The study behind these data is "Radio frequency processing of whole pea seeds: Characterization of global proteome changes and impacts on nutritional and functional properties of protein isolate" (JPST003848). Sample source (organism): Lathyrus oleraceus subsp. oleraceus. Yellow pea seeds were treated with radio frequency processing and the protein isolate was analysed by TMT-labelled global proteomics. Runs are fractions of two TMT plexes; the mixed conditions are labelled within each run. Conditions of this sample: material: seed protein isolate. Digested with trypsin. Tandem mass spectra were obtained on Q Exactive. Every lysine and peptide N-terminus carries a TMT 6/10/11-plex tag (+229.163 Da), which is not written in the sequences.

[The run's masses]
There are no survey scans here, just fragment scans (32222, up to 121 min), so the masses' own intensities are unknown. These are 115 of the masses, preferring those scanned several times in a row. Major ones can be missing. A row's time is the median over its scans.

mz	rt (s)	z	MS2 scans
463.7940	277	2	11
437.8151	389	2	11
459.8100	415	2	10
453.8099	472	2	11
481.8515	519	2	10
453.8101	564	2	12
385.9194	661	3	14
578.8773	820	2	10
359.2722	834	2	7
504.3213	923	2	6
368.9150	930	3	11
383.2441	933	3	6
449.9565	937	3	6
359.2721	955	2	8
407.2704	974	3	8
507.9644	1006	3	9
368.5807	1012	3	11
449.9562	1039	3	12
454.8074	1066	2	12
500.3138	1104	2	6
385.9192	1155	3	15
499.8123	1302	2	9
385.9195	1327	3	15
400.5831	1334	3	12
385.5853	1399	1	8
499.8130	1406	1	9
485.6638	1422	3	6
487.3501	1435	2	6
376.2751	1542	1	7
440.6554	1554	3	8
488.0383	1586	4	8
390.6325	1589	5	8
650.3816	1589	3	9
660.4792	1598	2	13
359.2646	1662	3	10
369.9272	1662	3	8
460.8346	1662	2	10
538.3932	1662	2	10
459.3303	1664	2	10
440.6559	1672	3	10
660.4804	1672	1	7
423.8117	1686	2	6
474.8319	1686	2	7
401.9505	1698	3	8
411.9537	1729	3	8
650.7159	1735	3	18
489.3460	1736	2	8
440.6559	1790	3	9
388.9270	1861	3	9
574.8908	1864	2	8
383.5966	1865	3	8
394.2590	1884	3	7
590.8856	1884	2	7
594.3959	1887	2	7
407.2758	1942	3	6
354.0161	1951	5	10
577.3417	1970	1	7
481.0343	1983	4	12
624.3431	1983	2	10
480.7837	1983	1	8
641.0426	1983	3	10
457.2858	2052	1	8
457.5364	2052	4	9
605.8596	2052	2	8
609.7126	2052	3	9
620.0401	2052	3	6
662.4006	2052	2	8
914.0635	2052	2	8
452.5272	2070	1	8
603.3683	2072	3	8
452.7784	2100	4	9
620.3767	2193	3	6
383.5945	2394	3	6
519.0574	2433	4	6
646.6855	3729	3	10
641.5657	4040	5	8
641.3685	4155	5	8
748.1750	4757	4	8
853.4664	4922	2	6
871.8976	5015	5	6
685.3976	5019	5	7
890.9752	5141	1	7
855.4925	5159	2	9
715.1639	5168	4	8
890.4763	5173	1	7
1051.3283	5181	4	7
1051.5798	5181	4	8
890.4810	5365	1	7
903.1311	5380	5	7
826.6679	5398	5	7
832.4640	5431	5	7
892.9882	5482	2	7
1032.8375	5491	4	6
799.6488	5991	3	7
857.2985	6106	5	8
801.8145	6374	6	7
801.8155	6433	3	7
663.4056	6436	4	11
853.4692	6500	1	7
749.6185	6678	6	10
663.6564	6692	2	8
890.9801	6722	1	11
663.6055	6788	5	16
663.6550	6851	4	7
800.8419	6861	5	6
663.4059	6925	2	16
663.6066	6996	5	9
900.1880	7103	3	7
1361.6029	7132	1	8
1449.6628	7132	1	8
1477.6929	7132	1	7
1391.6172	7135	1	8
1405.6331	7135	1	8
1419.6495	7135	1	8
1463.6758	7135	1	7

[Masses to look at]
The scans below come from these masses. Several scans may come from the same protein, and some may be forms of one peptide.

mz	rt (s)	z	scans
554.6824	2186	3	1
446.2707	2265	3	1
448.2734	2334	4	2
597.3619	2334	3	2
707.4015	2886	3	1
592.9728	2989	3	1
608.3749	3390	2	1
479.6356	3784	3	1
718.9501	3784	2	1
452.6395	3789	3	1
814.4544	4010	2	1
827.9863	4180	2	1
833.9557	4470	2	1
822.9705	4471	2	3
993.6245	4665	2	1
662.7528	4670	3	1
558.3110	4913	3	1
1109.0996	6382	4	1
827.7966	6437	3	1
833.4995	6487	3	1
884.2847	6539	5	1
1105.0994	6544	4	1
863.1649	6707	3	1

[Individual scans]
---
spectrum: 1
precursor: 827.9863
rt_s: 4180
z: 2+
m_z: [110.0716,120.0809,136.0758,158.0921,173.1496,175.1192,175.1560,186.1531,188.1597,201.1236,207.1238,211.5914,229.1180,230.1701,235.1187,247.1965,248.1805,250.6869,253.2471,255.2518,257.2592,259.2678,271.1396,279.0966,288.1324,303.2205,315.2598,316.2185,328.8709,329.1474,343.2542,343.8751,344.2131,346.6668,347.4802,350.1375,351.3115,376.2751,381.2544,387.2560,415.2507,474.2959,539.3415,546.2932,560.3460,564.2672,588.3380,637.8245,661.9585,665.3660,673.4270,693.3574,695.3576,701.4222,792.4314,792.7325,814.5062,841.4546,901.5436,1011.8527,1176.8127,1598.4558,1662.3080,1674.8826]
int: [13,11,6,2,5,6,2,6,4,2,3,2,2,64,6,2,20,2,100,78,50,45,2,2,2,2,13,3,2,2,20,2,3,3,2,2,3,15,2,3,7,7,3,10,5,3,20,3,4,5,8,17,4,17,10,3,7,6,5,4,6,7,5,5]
Top hit: LMNLLSNTYK - 99%
Protein: Importin subunit alpha (KIW84_030624, A0A9D5AWG7)
Marked peaks: 136.08 imm Y, 230.17 intact tag, 315.26 a1, 343.25 b1, 376.28 y1, 474.30 b2, 539.34 y2, 560.35 a3, 588.34 b3, 673.43 a4, 701.42 b4, 814.51 b5, 841.45 y5, 901.54 b6

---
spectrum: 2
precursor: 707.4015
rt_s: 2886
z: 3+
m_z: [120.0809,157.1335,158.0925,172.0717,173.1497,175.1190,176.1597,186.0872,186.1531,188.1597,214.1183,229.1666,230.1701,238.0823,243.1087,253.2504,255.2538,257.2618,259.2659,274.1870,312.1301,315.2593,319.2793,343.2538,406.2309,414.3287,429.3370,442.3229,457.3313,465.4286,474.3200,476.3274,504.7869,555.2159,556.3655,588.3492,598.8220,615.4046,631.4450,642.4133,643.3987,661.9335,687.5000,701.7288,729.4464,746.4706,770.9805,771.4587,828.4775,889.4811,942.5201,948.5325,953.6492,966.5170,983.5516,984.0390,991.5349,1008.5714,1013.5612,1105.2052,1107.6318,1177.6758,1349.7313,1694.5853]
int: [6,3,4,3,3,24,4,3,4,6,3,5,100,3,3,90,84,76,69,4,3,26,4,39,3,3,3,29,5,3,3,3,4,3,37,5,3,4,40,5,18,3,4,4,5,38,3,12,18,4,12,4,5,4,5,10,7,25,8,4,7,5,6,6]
Top hit: IVNSQGNAVFDDKVR - 99%
Protein: Cupin type-1 domain-containing protein (KIW84_061704, A0A9D4W4Y0)
Marked peaks: 120.08 imm F, 158.09 y1-NH3, 172.07 internal-GN, 175.12 y1, 186.09 internal-QG, 214.12 internal-VN, 230.17 intact tag, 243.11 internal-GNA, 274.19 y2, 315.26 a1, 343.25 b1, 414.33 a2, 429.34 internal-KV-CO, 442.32 b2, 457.33 internal-KV, 504.79 y6++, 556.37 b3, 615.40 a4, 631.45 y3, 643.40 b4, 701.73 precursor-NH3+++, 729.45 y4-NH3, 746.47 y4, 771.46 b5, 828.48 b6, 889.48 y14++, 942.52 b7, 991.53 y6-NH3, 1008.57 y6, 1013.56 b8, 1107.63 y7, 1349.73 y10

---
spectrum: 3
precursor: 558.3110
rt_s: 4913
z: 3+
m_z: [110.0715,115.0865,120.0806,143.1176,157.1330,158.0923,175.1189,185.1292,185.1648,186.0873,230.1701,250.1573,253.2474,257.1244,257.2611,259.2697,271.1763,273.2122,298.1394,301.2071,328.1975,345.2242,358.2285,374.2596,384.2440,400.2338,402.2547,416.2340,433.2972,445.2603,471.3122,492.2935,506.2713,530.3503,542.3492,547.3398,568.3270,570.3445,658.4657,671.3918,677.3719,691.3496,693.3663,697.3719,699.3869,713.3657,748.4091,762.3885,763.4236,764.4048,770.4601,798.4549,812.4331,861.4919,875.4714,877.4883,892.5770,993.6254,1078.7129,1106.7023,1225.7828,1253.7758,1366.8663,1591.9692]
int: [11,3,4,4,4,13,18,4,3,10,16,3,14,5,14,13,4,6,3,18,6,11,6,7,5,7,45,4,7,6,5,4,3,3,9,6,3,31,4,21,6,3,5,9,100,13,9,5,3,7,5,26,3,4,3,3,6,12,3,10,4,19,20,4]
Top hit: unassigned

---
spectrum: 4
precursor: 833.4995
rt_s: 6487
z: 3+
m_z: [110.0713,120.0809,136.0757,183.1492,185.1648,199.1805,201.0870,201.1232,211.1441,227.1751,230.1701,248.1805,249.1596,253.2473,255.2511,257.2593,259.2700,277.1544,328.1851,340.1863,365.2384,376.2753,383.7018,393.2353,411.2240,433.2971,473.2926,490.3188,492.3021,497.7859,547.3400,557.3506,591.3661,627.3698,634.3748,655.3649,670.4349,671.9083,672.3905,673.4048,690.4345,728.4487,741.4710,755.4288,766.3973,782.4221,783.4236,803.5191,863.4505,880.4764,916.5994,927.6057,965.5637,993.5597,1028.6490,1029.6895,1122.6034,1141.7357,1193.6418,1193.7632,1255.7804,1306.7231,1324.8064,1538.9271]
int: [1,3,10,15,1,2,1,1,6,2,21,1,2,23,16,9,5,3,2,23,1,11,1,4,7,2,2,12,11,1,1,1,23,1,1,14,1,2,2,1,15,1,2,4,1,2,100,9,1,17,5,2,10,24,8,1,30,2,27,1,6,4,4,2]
Top hit: YVYQPIEALYLLLVTNK - 99%
Protein: Coatomer subunit delta (KIW84_032102, A0A9D4XU18)
Marked peaks: 136.08 imm Y, 183.15 internal-PI-CO, 199.18 internal-LL-CO, 201.09 internal-EA, 201.12 internal-VT, 211.14 internal-PI, 227.18 internal-LL, 230.17 intact tag, 249.16 internal-LY-CO, 277.15 internal-LY, 340.19 internal-PIE, 365.24 a1, 376.28 y1, 393.24 b1, 411.22 internal-PIEA, 473.29 y2-NH3, 490.32 y2, 492.30 b2, 591.37 y3, 627.37 a3, 655.36 b3, 673.40 y4-NH3, 690.43 y4, 755.43 a4, 766.40 b4-NH3, 783.42 b4, 803.52 y5, 863.45 b5-NH3, 880.48 b5, 916.60 y6, 965.56 a6, 993.56 b6, 1029.69 y7, 1122.60 b7, 1193.64 b8, 1306.72 b9

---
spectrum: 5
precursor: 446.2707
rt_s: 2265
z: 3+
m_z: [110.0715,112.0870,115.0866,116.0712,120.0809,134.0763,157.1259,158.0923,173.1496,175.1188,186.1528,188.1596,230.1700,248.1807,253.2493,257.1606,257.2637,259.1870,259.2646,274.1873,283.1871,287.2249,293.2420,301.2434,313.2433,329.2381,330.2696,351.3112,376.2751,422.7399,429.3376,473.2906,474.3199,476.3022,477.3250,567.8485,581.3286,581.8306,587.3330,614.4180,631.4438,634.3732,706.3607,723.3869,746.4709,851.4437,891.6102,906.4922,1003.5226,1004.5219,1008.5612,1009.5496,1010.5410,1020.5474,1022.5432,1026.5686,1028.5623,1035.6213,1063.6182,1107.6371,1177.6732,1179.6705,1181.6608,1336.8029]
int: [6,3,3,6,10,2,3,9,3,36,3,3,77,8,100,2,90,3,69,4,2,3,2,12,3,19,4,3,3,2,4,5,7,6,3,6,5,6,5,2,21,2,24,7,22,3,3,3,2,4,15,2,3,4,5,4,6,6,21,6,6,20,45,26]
Compared with scan 2, this peptide measures about 783.39 Da lighter. Recurring here: scan 2's y1, y2, y3, y4 and y6.
Top hit: VFDDKVR - 99%
Protein: Cupin type-1 domain-containing protein (KIW84_061704, A0A9D4W4Y0)
Marked peaks: 112.09 imm R-NH3, 120.08 imm F, 158.09 y1-NH3, 175.12 y1, 230.17 intact tag, 257.16 y2-NH3, 274.19 y2, 301.24 a1, 329.24 b1, 422.74 y5-NH3++, 476.30 b2, 614.42 y3-NH3, 631.44 y3, 706.36 b4, 746.47 y4, 1008.56 y6, 1035.62 a5, 1063.62 b5, 1336.80 precursor

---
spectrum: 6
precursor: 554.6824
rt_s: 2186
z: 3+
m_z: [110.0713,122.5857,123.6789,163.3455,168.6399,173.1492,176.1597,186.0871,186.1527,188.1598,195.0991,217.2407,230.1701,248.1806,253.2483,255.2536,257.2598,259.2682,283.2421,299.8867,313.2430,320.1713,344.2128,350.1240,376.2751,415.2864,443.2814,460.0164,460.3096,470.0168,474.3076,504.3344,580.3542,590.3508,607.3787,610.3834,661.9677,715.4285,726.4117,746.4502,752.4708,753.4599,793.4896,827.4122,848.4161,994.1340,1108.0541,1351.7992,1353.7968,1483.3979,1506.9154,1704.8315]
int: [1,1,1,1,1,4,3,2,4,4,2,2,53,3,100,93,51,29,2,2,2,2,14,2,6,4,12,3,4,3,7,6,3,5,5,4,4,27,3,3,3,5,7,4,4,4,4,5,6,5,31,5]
Top hit: NVFKPNQK - 99%
Protein: RmlD-like substrate binding domain-containing protein (KIW84_042080, A0A9D5AS54)
Marked peaks: 230.17 intact tag, 344.21 b1, 376.28 y1, 415.29 a2, 443.28 b2, 474.31 b4++, 504.33 y2, 590.35 b3, 610.38 y6++, 715.43 y4

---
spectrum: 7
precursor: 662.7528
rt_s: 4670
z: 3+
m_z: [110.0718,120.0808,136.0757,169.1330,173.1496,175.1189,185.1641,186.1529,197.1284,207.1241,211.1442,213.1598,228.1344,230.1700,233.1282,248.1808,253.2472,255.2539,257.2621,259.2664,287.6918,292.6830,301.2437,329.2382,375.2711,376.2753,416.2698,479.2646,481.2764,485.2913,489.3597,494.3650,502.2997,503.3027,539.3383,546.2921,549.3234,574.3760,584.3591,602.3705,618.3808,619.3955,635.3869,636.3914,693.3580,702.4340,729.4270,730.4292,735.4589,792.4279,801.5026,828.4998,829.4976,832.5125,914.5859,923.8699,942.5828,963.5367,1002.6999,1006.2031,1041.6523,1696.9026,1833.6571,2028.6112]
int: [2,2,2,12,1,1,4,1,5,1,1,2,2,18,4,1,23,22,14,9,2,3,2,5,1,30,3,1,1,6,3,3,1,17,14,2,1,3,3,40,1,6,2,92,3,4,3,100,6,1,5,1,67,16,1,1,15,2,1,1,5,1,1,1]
Top hit: VSSVQVIVIPVPYK - 99%
Protein: proline--tRNA ligase (KIW84_030807, A0A9D4XU55)
Marked peaks: 136.08 imm Y, 169.13 internal-PV-CO, 185.16 internal-VI-CO, 197.13 internal-PV, 211.14 internal-IP, 213.16 internal-VI, 228.13 internal-VQ, 230.17 intact tag, 301.24 a1, 329.24 b1, 376.28 y1, 416.27 b2, 485.29 b3-H2O, 503.30 b3, 539.34 y2, 574.38 a4, 584.36 b4-H2O, 602.37 b4, 618.38 y3-H2O, 636.39 y3, 702.43 a5, 730.43 b5, 735.46 y4, 801.50 a6, 829.50 b6, 832.51 y5, 914.59 a7, 942.58 b7, 1041.65 b8

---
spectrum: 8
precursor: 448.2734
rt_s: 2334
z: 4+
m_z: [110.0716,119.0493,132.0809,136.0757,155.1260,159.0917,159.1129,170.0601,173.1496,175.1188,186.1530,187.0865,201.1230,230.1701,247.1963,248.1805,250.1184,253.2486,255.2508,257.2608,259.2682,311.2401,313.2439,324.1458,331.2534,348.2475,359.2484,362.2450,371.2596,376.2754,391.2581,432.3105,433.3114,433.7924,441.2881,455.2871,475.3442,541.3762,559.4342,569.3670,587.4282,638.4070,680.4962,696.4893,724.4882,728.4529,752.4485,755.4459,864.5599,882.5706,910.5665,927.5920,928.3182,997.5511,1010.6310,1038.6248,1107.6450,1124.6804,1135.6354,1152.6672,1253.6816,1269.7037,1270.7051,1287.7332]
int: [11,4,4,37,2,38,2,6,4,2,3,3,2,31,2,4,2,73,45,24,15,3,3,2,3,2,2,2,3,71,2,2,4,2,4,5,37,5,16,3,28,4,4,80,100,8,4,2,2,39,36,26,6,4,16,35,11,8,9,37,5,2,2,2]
Top hit: KHWQNYVK - 99%
Protein: 60S ribosomal protein L13 (KIW84_060211, A0A9D4VZG3)
Marked peaks: 110.07 imm H, 136.08 imm Y, 159.09 imm W, 230.17 intact tag, 324.15 internal-HW, 359.25 y1-NH3, 376.28 y1, 475.34 y2, 559.43 a1, 587.43 b1, 638.41 y3, 696.49 a2, 724.49 b2, 752.45 y4, 882.57 a3, 910.57 b3, 1010.63 a4, 1038.62 b4, 1124.68 a5, 1135.64 b5-NH3, 1152.67 b5

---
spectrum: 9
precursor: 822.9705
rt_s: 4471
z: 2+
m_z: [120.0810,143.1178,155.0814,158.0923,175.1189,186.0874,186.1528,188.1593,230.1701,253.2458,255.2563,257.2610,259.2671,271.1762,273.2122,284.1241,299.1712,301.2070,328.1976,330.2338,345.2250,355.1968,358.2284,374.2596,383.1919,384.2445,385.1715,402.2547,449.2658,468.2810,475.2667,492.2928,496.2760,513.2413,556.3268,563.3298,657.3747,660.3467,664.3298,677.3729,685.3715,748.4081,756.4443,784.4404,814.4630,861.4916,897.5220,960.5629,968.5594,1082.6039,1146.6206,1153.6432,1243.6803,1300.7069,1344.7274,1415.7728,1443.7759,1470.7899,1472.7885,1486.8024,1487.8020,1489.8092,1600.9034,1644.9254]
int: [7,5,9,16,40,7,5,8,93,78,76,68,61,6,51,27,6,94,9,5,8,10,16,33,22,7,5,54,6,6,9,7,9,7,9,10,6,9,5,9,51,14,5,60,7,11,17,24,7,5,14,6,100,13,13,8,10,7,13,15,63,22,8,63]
Top hit: ATPGEVLANAFGLR - 99%
Protein: Cupin type-1 domain-containing protein (KIW84_061704, A0A9D4W4Y0)
Marked peaks: 120.08 imm F, 155.08 internal-PG, 158.09 y1-NH3, 175.12 y1, 186.09 internal-AN, 230.17 intact tag, 271.18 y2-NH3, 273.21 a1, 284.12 internal-PGE, 299.17 internal-LAN, 301.21 b1, 328.20 y3-NH3, 345.23 y3, 374.26 a2, 383.19 internal-PGEV, 384.24 b2-H2O, 385.17 internal-TPGE, 402.25 b2, 475.27 y4-NH3, 492.29 y4, 496.28 internal-PGEVL, 556.33 b4, 563.33 y5, 657.37 a5, 660.35 y6-NH3, 677.37 y6, 685.37 b5, 748.41 y7, 756.44 a6, 784.44 b6, 861.49 y8, 897.52 b7, 960.56 y9, 968.56 b8, 1082.60 b9, 1146.62 y11, 1153.64 b10, 1243.68 y12, 1300.71 b11, 1344.73 y13, 1644.93 precursor

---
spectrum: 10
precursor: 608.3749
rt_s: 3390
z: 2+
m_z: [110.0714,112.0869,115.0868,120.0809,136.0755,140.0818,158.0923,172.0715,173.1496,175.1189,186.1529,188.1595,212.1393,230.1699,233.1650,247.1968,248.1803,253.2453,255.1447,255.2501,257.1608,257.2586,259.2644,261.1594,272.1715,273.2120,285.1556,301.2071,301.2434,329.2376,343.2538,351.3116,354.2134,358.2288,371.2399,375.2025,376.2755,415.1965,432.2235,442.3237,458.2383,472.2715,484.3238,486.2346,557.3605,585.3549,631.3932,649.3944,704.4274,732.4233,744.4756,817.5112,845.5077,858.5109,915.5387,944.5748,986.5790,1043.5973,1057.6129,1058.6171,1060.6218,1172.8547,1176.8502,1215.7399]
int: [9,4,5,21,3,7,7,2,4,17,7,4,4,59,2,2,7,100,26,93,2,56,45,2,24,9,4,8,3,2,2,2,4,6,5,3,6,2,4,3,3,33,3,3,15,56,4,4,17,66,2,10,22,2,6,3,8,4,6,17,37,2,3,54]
Top hit: AGNLFIVPR - 99%
Protein: Cupin type-1 domain-containing protein (KIW84_076011, A0A9D5A2S6)
Marked peaks: 112.09 imm R-NH3, 120.08 imm F, 158.09 y1-NH3, 175.12 y1, 230.17 intact tag, 255.14 y2-NH3, 272.17 y2, 273.21 a1, 285.16 internal-GNL, 301.21 b1, 354.21 y3-NH3, 358.23 b2, 371.24 y3, 375.20 internal-NLF, 432.22 internal-GNLF, 472.27 b3, 484.32 y4, 557.36 a4, 585.35 b4, 631.39 y5, 704.43 a5, 732.42 b5, 744.48 y6, 817.51 a6, 845.51 b6, 858.51 y7, 915.54 y8, 944.57 b7, 1215.74 precursor

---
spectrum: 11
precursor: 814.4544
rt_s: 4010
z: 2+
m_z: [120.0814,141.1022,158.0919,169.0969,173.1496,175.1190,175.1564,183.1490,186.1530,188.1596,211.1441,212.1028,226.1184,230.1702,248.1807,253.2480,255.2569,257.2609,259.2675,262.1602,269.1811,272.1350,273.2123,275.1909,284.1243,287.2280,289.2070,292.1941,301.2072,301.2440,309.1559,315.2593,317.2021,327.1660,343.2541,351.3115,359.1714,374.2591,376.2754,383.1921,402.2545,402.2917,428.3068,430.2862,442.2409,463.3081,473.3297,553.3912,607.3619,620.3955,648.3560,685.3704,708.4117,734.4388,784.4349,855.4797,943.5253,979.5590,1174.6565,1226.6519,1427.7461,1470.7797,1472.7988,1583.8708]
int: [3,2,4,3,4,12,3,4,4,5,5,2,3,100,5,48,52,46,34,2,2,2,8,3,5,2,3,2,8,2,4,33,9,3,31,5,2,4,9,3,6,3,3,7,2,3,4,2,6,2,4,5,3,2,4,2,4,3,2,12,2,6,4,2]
Top hit: ATPGEVLAN[-17.0265]AFGLR - 35%
Protein: Cupin type-1 domain-containing protein (KIW84_061704, A0A9D4W4Y0), if the peptide is right
Marked peaks: 120.08 imm F, 158.09 y1-NH3, 175.12 y1, 230.17 intact tag, 273.21 a1, 301.21 b1, 374.26 a2, 402.25 b2, 685.37 b5, 784.43 b6, 1226.65 y12

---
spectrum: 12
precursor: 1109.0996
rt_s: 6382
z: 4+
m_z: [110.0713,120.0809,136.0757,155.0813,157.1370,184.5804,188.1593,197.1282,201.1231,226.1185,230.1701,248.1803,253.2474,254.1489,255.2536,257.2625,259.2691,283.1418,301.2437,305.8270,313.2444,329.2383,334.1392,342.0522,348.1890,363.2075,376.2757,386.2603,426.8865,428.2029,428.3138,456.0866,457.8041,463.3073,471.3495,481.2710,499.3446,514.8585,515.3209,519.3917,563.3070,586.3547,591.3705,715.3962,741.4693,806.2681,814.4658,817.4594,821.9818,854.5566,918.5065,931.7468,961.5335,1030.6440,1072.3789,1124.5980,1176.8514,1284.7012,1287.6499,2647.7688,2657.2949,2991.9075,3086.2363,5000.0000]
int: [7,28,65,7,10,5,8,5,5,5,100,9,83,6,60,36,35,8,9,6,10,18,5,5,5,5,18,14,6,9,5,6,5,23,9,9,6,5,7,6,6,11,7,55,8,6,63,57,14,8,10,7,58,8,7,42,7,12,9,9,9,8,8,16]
Top hit: VWAEVFYYLAENNVQFEGILLKPSM[+15.9949]VTPGAESK - 90%
Protein: Fructose-bisphosphate aldolase 1, chloroplastic (Q01516)
Marked peaks: 120.08 imm F, 136.08 imm Y, 155.08 internal-PG, 201.12 internal-VT, 226.12 internal-PGA, 230.17 intact tag, 301.24 a1, 329.24 b1, 334.14 internal-FEG, 348.19 internal-YLA, 376.28 y1, 463.31 y2, 471.35 internal-LK, 515.32 b2, 586.35 b3, 715.40 b4, 814.47 b5, 817.46 y6, 918.51 y7, 961.53 b6, 1124.60 b7, 1284.70 y11-CH4SO, 1287.65 b8

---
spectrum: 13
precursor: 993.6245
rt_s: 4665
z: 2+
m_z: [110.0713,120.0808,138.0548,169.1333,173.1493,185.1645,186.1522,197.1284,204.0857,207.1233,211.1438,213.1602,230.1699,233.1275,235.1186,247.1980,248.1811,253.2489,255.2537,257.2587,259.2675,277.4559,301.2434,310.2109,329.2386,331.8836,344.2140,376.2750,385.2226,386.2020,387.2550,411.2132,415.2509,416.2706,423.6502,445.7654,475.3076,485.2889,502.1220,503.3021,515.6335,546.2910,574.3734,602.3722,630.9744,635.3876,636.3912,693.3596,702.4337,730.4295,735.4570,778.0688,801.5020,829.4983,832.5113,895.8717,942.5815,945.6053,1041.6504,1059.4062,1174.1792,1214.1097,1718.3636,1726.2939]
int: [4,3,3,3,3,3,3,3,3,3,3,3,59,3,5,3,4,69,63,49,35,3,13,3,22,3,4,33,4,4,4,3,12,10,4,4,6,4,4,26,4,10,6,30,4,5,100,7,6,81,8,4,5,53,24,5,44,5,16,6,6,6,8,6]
Same neutral mass as scan 7, at another charge and at about the same time. Recurring here: that scan's b5, b6, b7, b8, y1, y3, y4 and y5.
Top hit: VSSVQVIVIPVPYK - 99%
Protein: proline--tRNA ligase (KIW84_030807, A0A9D4XU55)
Marked peaks: 169.13 internal-PV-CO, 185.16 internal-VI-CO, 197.13 internal-PV, 211.14 internal-IP, 213.16 internal-VI, 230.17 intact tag, 301.24 a1, 310.21 internal-VIP, 329.24 b1, 376.28 y1, 416.27 b2, 475.31 a3, 485.29 b3-H2O, 503.30 b3, 574.37 a4, 602.37 b4, 636.39 y3, 702.43 a5, 730.43 b5, 735.46 y4, 801.50 a6, 829.50 b6, 832.51 y5, 942.58 b7, 945.61 y6, 1041.65 b8

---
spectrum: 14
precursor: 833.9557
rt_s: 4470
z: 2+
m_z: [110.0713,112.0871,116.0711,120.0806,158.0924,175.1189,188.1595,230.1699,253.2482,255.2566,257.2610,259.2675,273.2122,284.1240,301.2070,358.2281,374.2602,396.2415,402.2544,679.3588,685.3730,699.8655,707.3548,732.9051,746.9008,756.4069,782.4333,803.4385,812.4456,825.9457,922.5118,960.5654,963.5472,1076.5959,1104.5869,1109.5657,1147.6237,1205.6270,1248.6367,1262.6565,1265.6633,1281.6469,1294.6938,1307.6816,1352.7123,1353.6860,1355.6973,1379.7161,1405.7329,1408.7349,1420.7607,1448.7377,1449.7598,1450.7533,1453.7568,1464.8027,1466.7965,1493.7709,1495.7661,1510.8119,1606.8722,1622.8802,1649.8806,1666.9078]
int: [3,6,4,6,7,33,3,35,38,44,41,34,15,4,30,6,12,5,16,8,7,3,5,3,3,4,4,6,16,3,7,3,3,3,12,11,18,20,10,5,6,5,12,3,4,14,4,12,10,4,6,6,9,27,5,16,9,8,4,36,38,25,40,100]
Top hit: ATPGEVLANAFGLR and a sodium ion in place of a proton (+21.982 Da), position not fixed by the fragments - 40%
Protein: Cupin type-1 domain-containing protein (KIW84_061704, A0A9D4W4Y0), if the peptide is right
Marked peaks: 112.09 imm R-NH3, 120.08 imm F, 158.09 y1-NH3, 175.12 y1, 230.17 intact tag, 273.21 a1, 301.21 b1, 374.26 a2, 402.25 b2, 679.36 a5, 707.35 b5, 960.57 y9, 1076.60 a9, 1104.59 b9, 1248.64 y12-NH3, 1265.66 y12, 1379.72 b12, 1666.91 precursor

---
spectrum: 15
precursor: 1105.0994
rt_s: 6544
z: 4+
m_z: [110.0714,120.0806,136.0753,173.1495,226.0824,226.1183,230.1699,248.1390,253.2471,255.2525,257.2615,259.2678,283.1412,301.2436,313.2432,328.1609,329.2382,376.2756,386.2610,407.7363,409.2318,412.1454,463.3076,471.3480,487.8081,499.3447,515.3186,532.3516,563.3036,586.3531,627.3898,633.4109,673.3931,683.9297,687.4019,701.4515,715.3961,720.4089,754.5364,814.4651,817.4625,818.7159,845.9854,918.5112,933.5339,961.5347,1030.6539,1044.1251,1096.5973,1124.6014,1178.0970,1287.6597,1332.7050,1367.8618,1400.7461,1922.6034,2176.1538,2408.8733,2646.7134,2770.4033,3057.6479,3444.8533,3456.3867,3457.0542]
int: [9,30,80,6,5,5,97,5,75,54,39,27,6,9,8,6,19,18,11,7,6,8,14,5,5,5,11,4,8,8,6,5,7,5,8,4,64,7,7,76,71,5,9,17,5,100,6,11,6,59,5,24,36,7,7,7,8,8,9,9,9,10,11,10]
Relative to scan 12, this peptide measures about 16.00 Da lighter. Shared peaks include that scan's b5, b6, b7, b8, y1, y2, y6 and y7.
Top hit: VWAEVFYYLAENNVQFEGILLKPSMVTPGAESK - 90%
Protein: Fructose-bisphosphate aldolase 1, chloroplastic (Q01516)
Marked peaks: 120.08 imm F, 136.08 imm Y, 226.12 internal-PGA, 230.17 intact tag, 301.24 a1, 328.16 internal-NNV, 329.24 b1, 376.28 y1, 409.23 y6++, 463.31 y2, 471.35 internal-LK, 515.32 b2, 586.35 b3, 673.39 internal-KPSM, 687.40 a4, 715.40 b4, 720.41 y5, 814.47 b5, 817.46 y6, 918.51 y7, 933.53 a6, 961.53 b6, 1096.60 a7, 1124.60 b7, 1287.66 b8, 1332.71 y11, 1400.75 b9

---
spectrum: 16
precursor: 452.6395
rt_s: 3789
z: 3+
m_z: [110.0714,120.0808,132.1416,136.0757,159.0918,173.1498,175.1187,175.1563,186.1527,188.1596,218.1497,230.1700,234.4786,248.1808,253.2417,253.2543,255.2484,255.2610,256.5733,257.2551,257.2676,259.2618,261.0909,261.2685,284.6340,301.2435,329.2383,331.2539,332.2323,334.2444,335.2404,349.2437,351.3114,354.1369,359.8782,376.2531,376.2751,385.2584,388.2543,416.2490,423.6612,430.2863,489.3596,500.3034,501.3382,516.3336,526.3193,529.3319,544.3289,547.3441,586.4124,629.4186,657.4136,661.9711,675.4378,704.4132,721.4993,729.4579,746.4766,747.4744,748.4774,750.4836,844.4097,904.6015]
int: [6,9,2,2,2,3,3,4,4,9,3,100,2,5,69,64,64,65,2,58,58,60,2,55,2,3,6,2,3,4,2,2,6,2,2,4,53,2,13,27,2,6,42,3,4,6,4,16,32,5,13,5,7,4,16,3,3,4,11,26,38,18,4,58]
Top hit: VTNIIPLK - 99%
Protein: Coatomer subunit delta (KIW84_032102, A0A9D4XU18)
Marked peaks: 230.17 intact tag, 301.24 a1, 329.24 b1, 376.28 y1, 430.29 b2, 489.36 y2, 516.33 a3, 526.32 b3-H2O, 544.33 b3, 586.41 y3, 629.42 a4, 657.41 b4

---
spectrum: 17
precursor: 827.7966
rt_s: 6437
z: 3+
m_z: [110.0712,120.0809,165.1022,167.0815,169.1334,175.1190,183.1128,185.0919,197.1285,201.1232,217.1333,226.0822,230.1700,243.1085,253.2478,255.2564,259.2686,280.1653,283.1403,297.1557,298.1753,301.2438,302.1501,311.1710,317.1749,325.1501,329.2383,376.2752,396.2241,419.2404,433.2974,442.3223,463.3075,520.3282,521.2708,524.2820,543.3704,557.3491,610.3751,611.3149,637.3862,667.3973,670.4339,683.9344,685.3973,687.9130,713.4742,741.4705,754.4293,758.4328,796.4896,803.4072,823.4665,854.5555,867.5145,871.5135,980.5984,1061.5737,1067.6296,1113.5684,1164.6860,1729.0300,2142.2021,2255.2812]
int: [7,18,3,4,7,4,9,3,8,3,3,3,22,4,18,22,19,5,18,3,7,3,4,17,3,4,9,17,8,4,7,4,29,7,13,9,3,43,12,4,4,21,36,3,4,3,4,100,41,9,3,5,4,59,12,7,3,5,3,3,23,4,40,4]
Top hit: TGDALALPFGVVTWWFNK as its M+1 isotope - 40% / VLDLYANELVGPSKNSFR as its M+1 isotope - 5%
More than one peptide fits the precursor and some of the fragments.
Protein: Cupin type-1 domain-containing protein (KIW84_076011, A0A9D5A2S6), if the peptide is right
Marked peaks (first sequence): 120.08 imm F, 230.17 intact tag, 376.28 y1, 637.39 y3, 758.43 b6, 823.47 y4, 871.51 b7

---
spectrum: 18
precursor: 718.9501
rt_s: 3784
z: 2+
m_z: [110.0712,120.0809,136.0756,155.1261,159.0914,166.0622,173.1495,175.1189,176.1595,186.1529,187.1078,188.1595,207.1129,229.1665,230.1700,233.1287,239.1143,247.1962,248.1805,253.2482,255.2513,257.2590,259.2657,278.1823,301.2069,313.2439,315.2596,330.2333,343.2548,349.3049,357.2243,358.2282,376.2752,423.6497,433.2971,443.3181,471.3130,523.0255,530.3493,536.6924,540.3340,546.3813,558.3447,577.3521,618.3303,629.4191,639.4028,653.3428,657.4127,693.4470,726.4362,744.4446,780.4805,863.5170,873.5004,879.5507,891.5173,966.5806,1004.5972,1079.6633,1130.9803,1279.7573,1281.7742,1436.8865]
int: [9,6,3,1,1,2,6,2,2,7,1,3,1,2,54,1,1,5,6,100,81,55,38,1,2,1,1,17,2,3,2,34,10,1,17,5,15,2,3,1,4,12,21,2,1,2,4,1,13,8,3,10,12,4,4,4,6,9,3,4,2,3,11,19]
Top hit: QLSVSFLGK - 99%
Protein: PPPDE domain-containing protein (KIW84_034560, A0A9D5B4J1)
Marked peaks: 120.08 imm F, 230.17 intact tag, 330.23 a1, 358.23 b1, 376.28 y1, 433.30 y2, 443.32 a2, 471.31 b2, 530.35 a3, 540.33 y8++, 546.38 y3, 558.34 b3, 629.42 a4, 639.40 b4-H2O, 657.41 b4, 693.45 y4, 726.44 b5-H2O, 744.44 b5, 780.48 y5, 863.52 a6, 873.50 b6-H2O, 879.55 y6, 891.52 b6, 966.58 y7, 1004.60 b7, 1079.66 y8, 1436.89 precursor

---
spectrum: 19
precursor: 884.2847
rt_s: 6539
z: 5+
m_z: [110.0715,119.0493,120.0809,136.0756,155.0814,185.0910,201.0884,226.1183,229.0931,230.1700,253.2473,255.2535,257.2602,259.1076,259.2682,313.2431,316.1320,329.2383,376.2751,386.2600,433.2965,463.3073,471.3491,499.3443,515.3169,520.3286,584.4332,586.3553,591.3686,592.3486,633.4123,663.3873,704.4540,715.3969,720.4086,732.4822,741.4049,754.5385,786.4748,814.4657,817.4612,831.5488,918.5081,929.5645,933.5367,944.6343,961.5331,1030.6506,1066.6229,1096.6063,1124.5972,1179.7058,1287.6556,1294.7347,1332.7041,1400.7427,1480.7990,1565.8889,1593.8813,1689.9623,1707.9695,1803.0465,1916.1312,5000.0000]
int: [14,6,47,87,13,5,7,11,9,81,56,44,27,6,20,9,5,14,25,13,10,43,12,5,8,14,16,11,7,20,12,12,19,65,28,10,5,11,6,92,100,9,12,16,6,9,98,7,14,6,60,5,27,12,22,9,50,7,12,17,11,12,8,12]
Same neutral mass as scan 15, at another charge and at about the same time. Recurring here: scan 15's b8, b9, y1, y2, y5, y6, y7 and y11.
Top hit: VWAEVFYYLAENNVQFEGILLKPSMVTPGAESK - 99%
Protein: Fructose-bisphosphate aldolase 1, chloroplastic (Q01516)
Marked peaks: 120.08 imm F, 136.08 imm Y, 155.08 internal-PG, 185.09 internal-PS, 201.09 internal-AE, 226.12 internal-PGA, 229.09 internal-NN, 230.17 intact tag, 316.13 internal-PSM, 329.24 b1, 376.28 y1, 463.31 y2, 471.35 internal-LK, 515.32 b2, 584.43 internal-LLK, 586.36 b3, 592.35 y3, 663.39 y4, 715.40 b4, 720.41 y5, 786.47 a5, 814.47 b5, 817.46 y6, 918.51 y7, 933.54 a6, 961.53 b6, 1096.61 a7, 1124.60 b7, 1287.66 b8, 1332.70 y11, 1400.74 b9, 1689.96 y12, 1803.05 y13, 1916.13 y14

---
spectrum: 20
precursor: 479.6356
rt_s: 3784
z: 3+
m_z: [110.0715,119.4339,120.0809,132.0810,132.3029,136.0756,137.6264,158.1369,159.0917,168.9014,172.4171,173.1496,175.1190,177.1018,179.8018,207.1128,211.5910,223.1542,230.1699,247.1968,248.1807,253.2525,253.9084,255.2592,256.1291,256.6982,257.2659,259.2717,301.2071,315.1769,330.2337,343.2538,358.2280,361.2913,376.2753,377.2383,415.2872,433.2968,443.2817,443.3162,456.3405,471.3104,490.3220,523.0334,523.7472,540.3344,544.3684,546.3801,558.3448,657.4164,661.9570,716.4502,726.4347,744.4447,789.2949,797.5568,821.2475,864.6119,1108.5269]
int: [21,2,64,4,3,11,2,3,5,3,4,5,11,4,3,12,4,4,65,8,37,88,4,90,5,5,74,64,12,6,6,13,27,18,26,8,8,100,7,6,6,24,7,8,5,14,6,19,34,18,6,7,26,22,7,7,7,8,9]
Same neutral mass as scan 18, at another charge and at about the same time. The peaks in common include that scan's b2, b3, b4, b5, y1, y2, y3 and y8++.
Top hit: QLSVSFLGK - 99%
Protein: PPPDE domain-containing protein (KIW84_034560, A0A9D5B4J1)
Marked peaks: 120.08 imm F, 230.17 intact tag, 330.23 a1, 358.23 b1, 376.28 y1, 415.29 y2-H2O, 433.30 y2, 443.32 a2, 471.31 b2, 540.33 y8++, 546.38 y3, 558.34 b3, 657.42 b4, 716.45 a5, 726.43 b5-H2O, 744.44 b5

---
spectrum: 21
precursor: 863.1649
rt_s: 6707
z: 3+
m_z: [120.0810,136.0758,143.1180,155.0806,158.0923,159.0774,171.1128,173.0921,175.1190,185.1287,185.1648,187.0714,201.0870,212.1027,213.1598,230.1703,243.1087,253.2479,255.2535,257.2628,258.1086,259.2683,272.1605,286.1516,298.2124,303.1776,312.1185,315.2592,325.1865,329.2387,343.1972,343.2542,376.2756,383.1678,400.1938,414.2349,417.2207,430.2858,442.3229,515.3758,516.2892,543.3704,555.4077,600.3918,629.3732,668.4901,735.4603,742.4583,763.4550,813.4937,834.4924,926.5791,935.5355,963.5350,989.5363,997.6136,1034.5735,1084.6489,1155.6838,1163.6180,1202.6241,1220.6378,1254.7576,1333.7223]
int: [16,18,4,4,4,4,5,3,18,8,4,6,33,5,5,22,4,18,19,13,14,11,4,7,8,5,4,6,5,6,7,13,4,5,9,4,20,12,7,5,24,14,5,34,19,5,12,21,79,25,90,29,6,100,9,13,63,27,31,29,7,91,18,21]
Top hit: ISIGYAEAEGLVASALALLVNQR - 99%
Protein: Alpha-mannosidase (KIW84_033127, A0A9D4XVU4)
Marked peaks: 136.08 imm Y, 143.12 internal-IG-CO, 158.09 y1-NH3, 159.08 internal-AS, 171.11 internal-IG, 173.09 internal-AE-CO, 175.12 y1, 185.13 internal-AL, 185.16 internal-LV-CO, 187.07 internal-EG, 201.09 internal-AE, 213.16 internal-LV, 230.17 intact tag, 243.11 internal-NQ, 258.11 internal-AEG, 272.16 internal-SAL, 286.15 y2-NH3, 298.21 internal-LAL, 303.18 y2, 315.26 a1, 343.20 internal-ASAL, 343.25 b1, 400.19 y3-NH3, 417.22 y3, 430.29 b2, 515.38 a3, 516.29 y4, 543.37 b3, 600.39 b4, 629.37 y5, 735.46 a5, 742.46 y6, 763.46 b5, 813.49 y7, 834.49 b6, 926.58 y8, 935.54 a7, 963.54 b7, 997.61 y9, 1034.57 b8, 1084.65 y10, 1155.68 y11, 1163.62 b9, 1202.62 b10-H2O, 1220.64 b10, 1254.76 y12, 1333.72 b11

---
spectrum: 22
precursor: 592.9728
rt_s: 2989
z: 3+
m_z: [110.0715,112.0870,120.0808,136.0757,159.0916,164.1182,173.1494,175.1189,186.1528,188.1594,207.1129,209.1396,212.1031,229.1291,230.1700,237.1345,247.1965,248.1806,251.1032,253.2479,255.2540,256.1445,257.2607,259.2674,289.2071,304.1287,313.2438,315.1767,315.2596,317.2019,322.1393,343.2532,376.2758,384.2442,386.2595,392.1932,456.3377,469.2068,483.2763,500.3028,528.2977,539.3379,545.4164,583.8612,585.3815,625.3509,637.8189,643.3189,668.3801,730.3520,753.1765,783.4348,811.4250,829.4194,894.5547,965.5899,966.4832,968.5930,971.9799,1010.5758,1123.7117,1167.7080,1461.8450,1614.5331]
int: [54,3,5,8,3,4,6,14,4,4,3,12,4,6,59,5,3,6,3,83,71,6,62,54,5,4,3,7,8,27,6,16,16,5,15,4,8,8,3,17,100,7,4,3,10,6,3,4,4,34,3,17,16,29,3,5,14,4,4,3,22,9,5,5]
Top hit: SPNPWHVSFSYAR - 99%
Protein: Fructose-bisphosphate aldolase 1, chloroplastic (Q01516)
Marked peaks: 110.07 imm H, 112.09 imm R-NH3, 120.08 imm F, 136.08 imm Y, 159.09 imm W, 175.12 y1, 229.13 y2-NH3, 230.17 intact tag, 289.21 a1, 304.13 internal-SFS-H2O, 317.20 b1, 322.14 internal-SFS, 386.26 a2, 392.19 y3-NH3, 469.21 internal-FSYA, 500.30 a3, 528.30 b3, 625.35 b4, 643.32 y5, 730.35 y6, 783.43 a5, 811.43 b5, 829.42 y7, 966.48 y8

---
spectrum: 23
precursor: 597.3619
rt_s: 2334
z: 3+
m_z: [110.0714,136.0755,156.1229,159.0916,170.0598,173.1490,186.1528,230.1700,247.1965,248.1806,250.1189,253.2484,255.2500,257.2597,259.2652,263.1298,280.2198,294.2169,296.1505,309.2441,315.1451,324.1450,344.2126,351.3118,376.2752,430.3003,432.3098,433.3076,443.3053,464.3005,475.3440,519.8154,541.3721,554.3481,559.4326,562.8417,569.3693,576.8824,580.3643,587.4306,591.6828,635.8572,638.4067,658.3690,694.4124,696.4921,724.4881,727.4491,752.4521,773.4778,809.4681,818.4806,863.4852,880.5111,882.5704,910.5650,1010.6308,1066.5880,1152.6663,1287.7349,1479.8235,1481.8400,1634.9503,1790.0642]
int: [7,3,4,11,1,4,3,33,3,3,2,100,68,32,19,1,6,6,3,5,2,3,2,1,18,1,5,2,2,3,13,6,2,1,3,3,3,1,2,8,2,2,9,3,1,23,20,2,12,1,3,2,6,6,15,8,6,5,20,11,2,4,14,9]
The same neutral mass as scan 8, at another charge and at about the same time. Recurring here: scan 8's b1, b2, b3, b5, y1, y2, y3 and y4.
Top hit: KHWQNYVK - 99%
Protein: 60S ribosomal protein L13 (KIW84_060211, A0A9D4VZG3)
Marked peaks: 110.07 imm H, 136.08 imm Y, 159.09 imm W, 230.17 intact tag, 294.22 b1++, 376.28 y1, 475.34 y2, 519.82 b4++, 559.43 a1, 587.43 b1, 591.68 precursor-NH3+++, 638.41 y3, 658.37 b6++, 696.49 a2, 724.49 b2, 752.45 y4, 863.49 y5-NH3, 880.51 y5, 882.57 a3, 910.57 b3, 1066.59 y6, 1152.67 b5, 1790.06 precursor

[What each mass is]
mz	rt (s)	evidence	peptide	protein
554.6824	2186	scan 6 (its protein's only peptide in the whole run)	NVFKPNQK	RmlD-like substrate binding domain-containing protein (A0A9D5AS54) (rests on one peptide)
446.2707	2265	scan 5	VFDDKVR	Cupin type-1 domain-containing protein (A0A9D4W4Y0)
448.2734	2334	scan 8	KHWQNYVK	60S ribosomal protein L13 (A0A9D4VZG3)
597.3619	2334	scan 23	KHWQNYVK	60S ribosomal protein L13 (A0A9D4VZG3)
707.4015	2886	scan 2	IVNSQGNAVFDDKVR	Cupin type-1 domain-containing protein (A0A9D4W4Y0)
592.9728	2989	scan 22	SPNPWHVSFSYAR	Fructose-bisphosphate aldolase 1, chloroplastic (Q01516)
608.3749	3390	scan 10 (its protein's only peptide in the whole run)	AGNLFIVPR	Cupin type-1 domain-containing protein (A0A9D5A2S6) (rests on one peptide)
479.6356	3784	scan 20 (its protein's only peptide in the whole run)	QLSVSFLGK	PPPDE domain-containing protein (A0A9D5B4J1) (rests on one peptide)
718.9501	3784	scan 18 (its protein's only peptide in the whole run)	QLSVSFLGK	PPPDE domain-containing protein (A0A9D5B4J1) (rests on one peptide)
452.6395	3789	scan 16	VTNIIPLK	Coatomer subunit delta (A0A9D4XU18)
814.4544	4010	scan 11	ATPGEVLAN[-17.0265]AFGLR (only a guess)	Cupin type-1 domain-containing protein (A0A9D4W4Y0), if the peptide is right
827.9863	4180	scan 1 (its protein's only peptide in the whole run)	LMNLLSNTYK	Importin subunit alpha (A0A9D5AWG7) (rests on one peptide)
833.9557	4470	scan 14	ATPGEVLANAFGLR and a sodium ion in place of a proton (+21.982 Da), position not fixed by the fragments (only a guess)	Cupin type-1 domain-containing protein (A0A9D4W4Y0), if the peptide is right
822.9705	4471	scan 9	ATPGEVLANAFGLR	Cupin type-1 domain-containing protein (A0A9D4W4Y0)
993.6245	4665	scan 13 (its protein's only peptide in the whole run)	VSSVQVIVIPVPYK	proline--tRNA ligase (A0A9D4XU55) (rests on one peptide)
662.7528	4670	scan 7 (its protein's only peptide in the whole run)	VSSVQVIVIPVPYK	proline--tRNA ligase (A0A9D4XU55) (rests on one peptide)
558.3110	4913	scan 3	unknown	-
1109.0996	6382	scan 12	VWAEVFYYLAENNVQFEGILLKPSM[+15.9949]VTPGAESK	Fructose-bisphosphate aldolase 1, chloroplastic (Q01516)
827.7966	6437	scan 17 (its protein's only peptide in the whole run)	TGDALALPFGVVTWWFNK as its M+1 isotope (only a guess)	Cupin type-1 domain-containing protein (A0A9D5A2S6), if the peptide is right (rests on one peptide)
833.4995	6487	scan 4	YVYQPIEALYLLLVTNK	Coatomer subunit delta (A0A9D4XU18)
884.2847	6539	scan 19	VWAEVFYYLAENNVQFEGILLKPSMVTPGAESK	Fructose-bisphosphate aldolase 1, chloroplastic (Q01516)
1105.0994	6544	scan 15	VWAEVFYYLAENNVQFEGILLKPSMVTPGAESK	Fructose-bisphosphate aldolase 1, chloroplastic (Q01516)
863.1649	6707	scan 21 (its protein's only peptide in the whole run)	ISIGYAEAEGLVASALALLVNQR	Alpha-mannosidase (A0A9D4XVU4) (rests on one peptide)

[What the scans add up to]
- Scans 2, 5 and 9: 3 peptides of Cupin type-1 domain-containing protein (KIW84_061704, A0A9D4W4Y0). These scans cover residues 478-492 and 537-550 of its 572 residues. Scans 11 and 14 may belong here too.
- Scans 4 and 16: 2 peptides of Coatomer subunit delta (KIW84_032102, A0A9D4XU18). These scans cover residues 56-72 and 496-503 of its 524 residues.
- Scans 12, 15, 19 and 22: 2 peptides of Fructose-bisphosphate aldolase 1, chloroplastic (Q01516). These scans cover residues 204-236 and 285-297 of its 356 residues.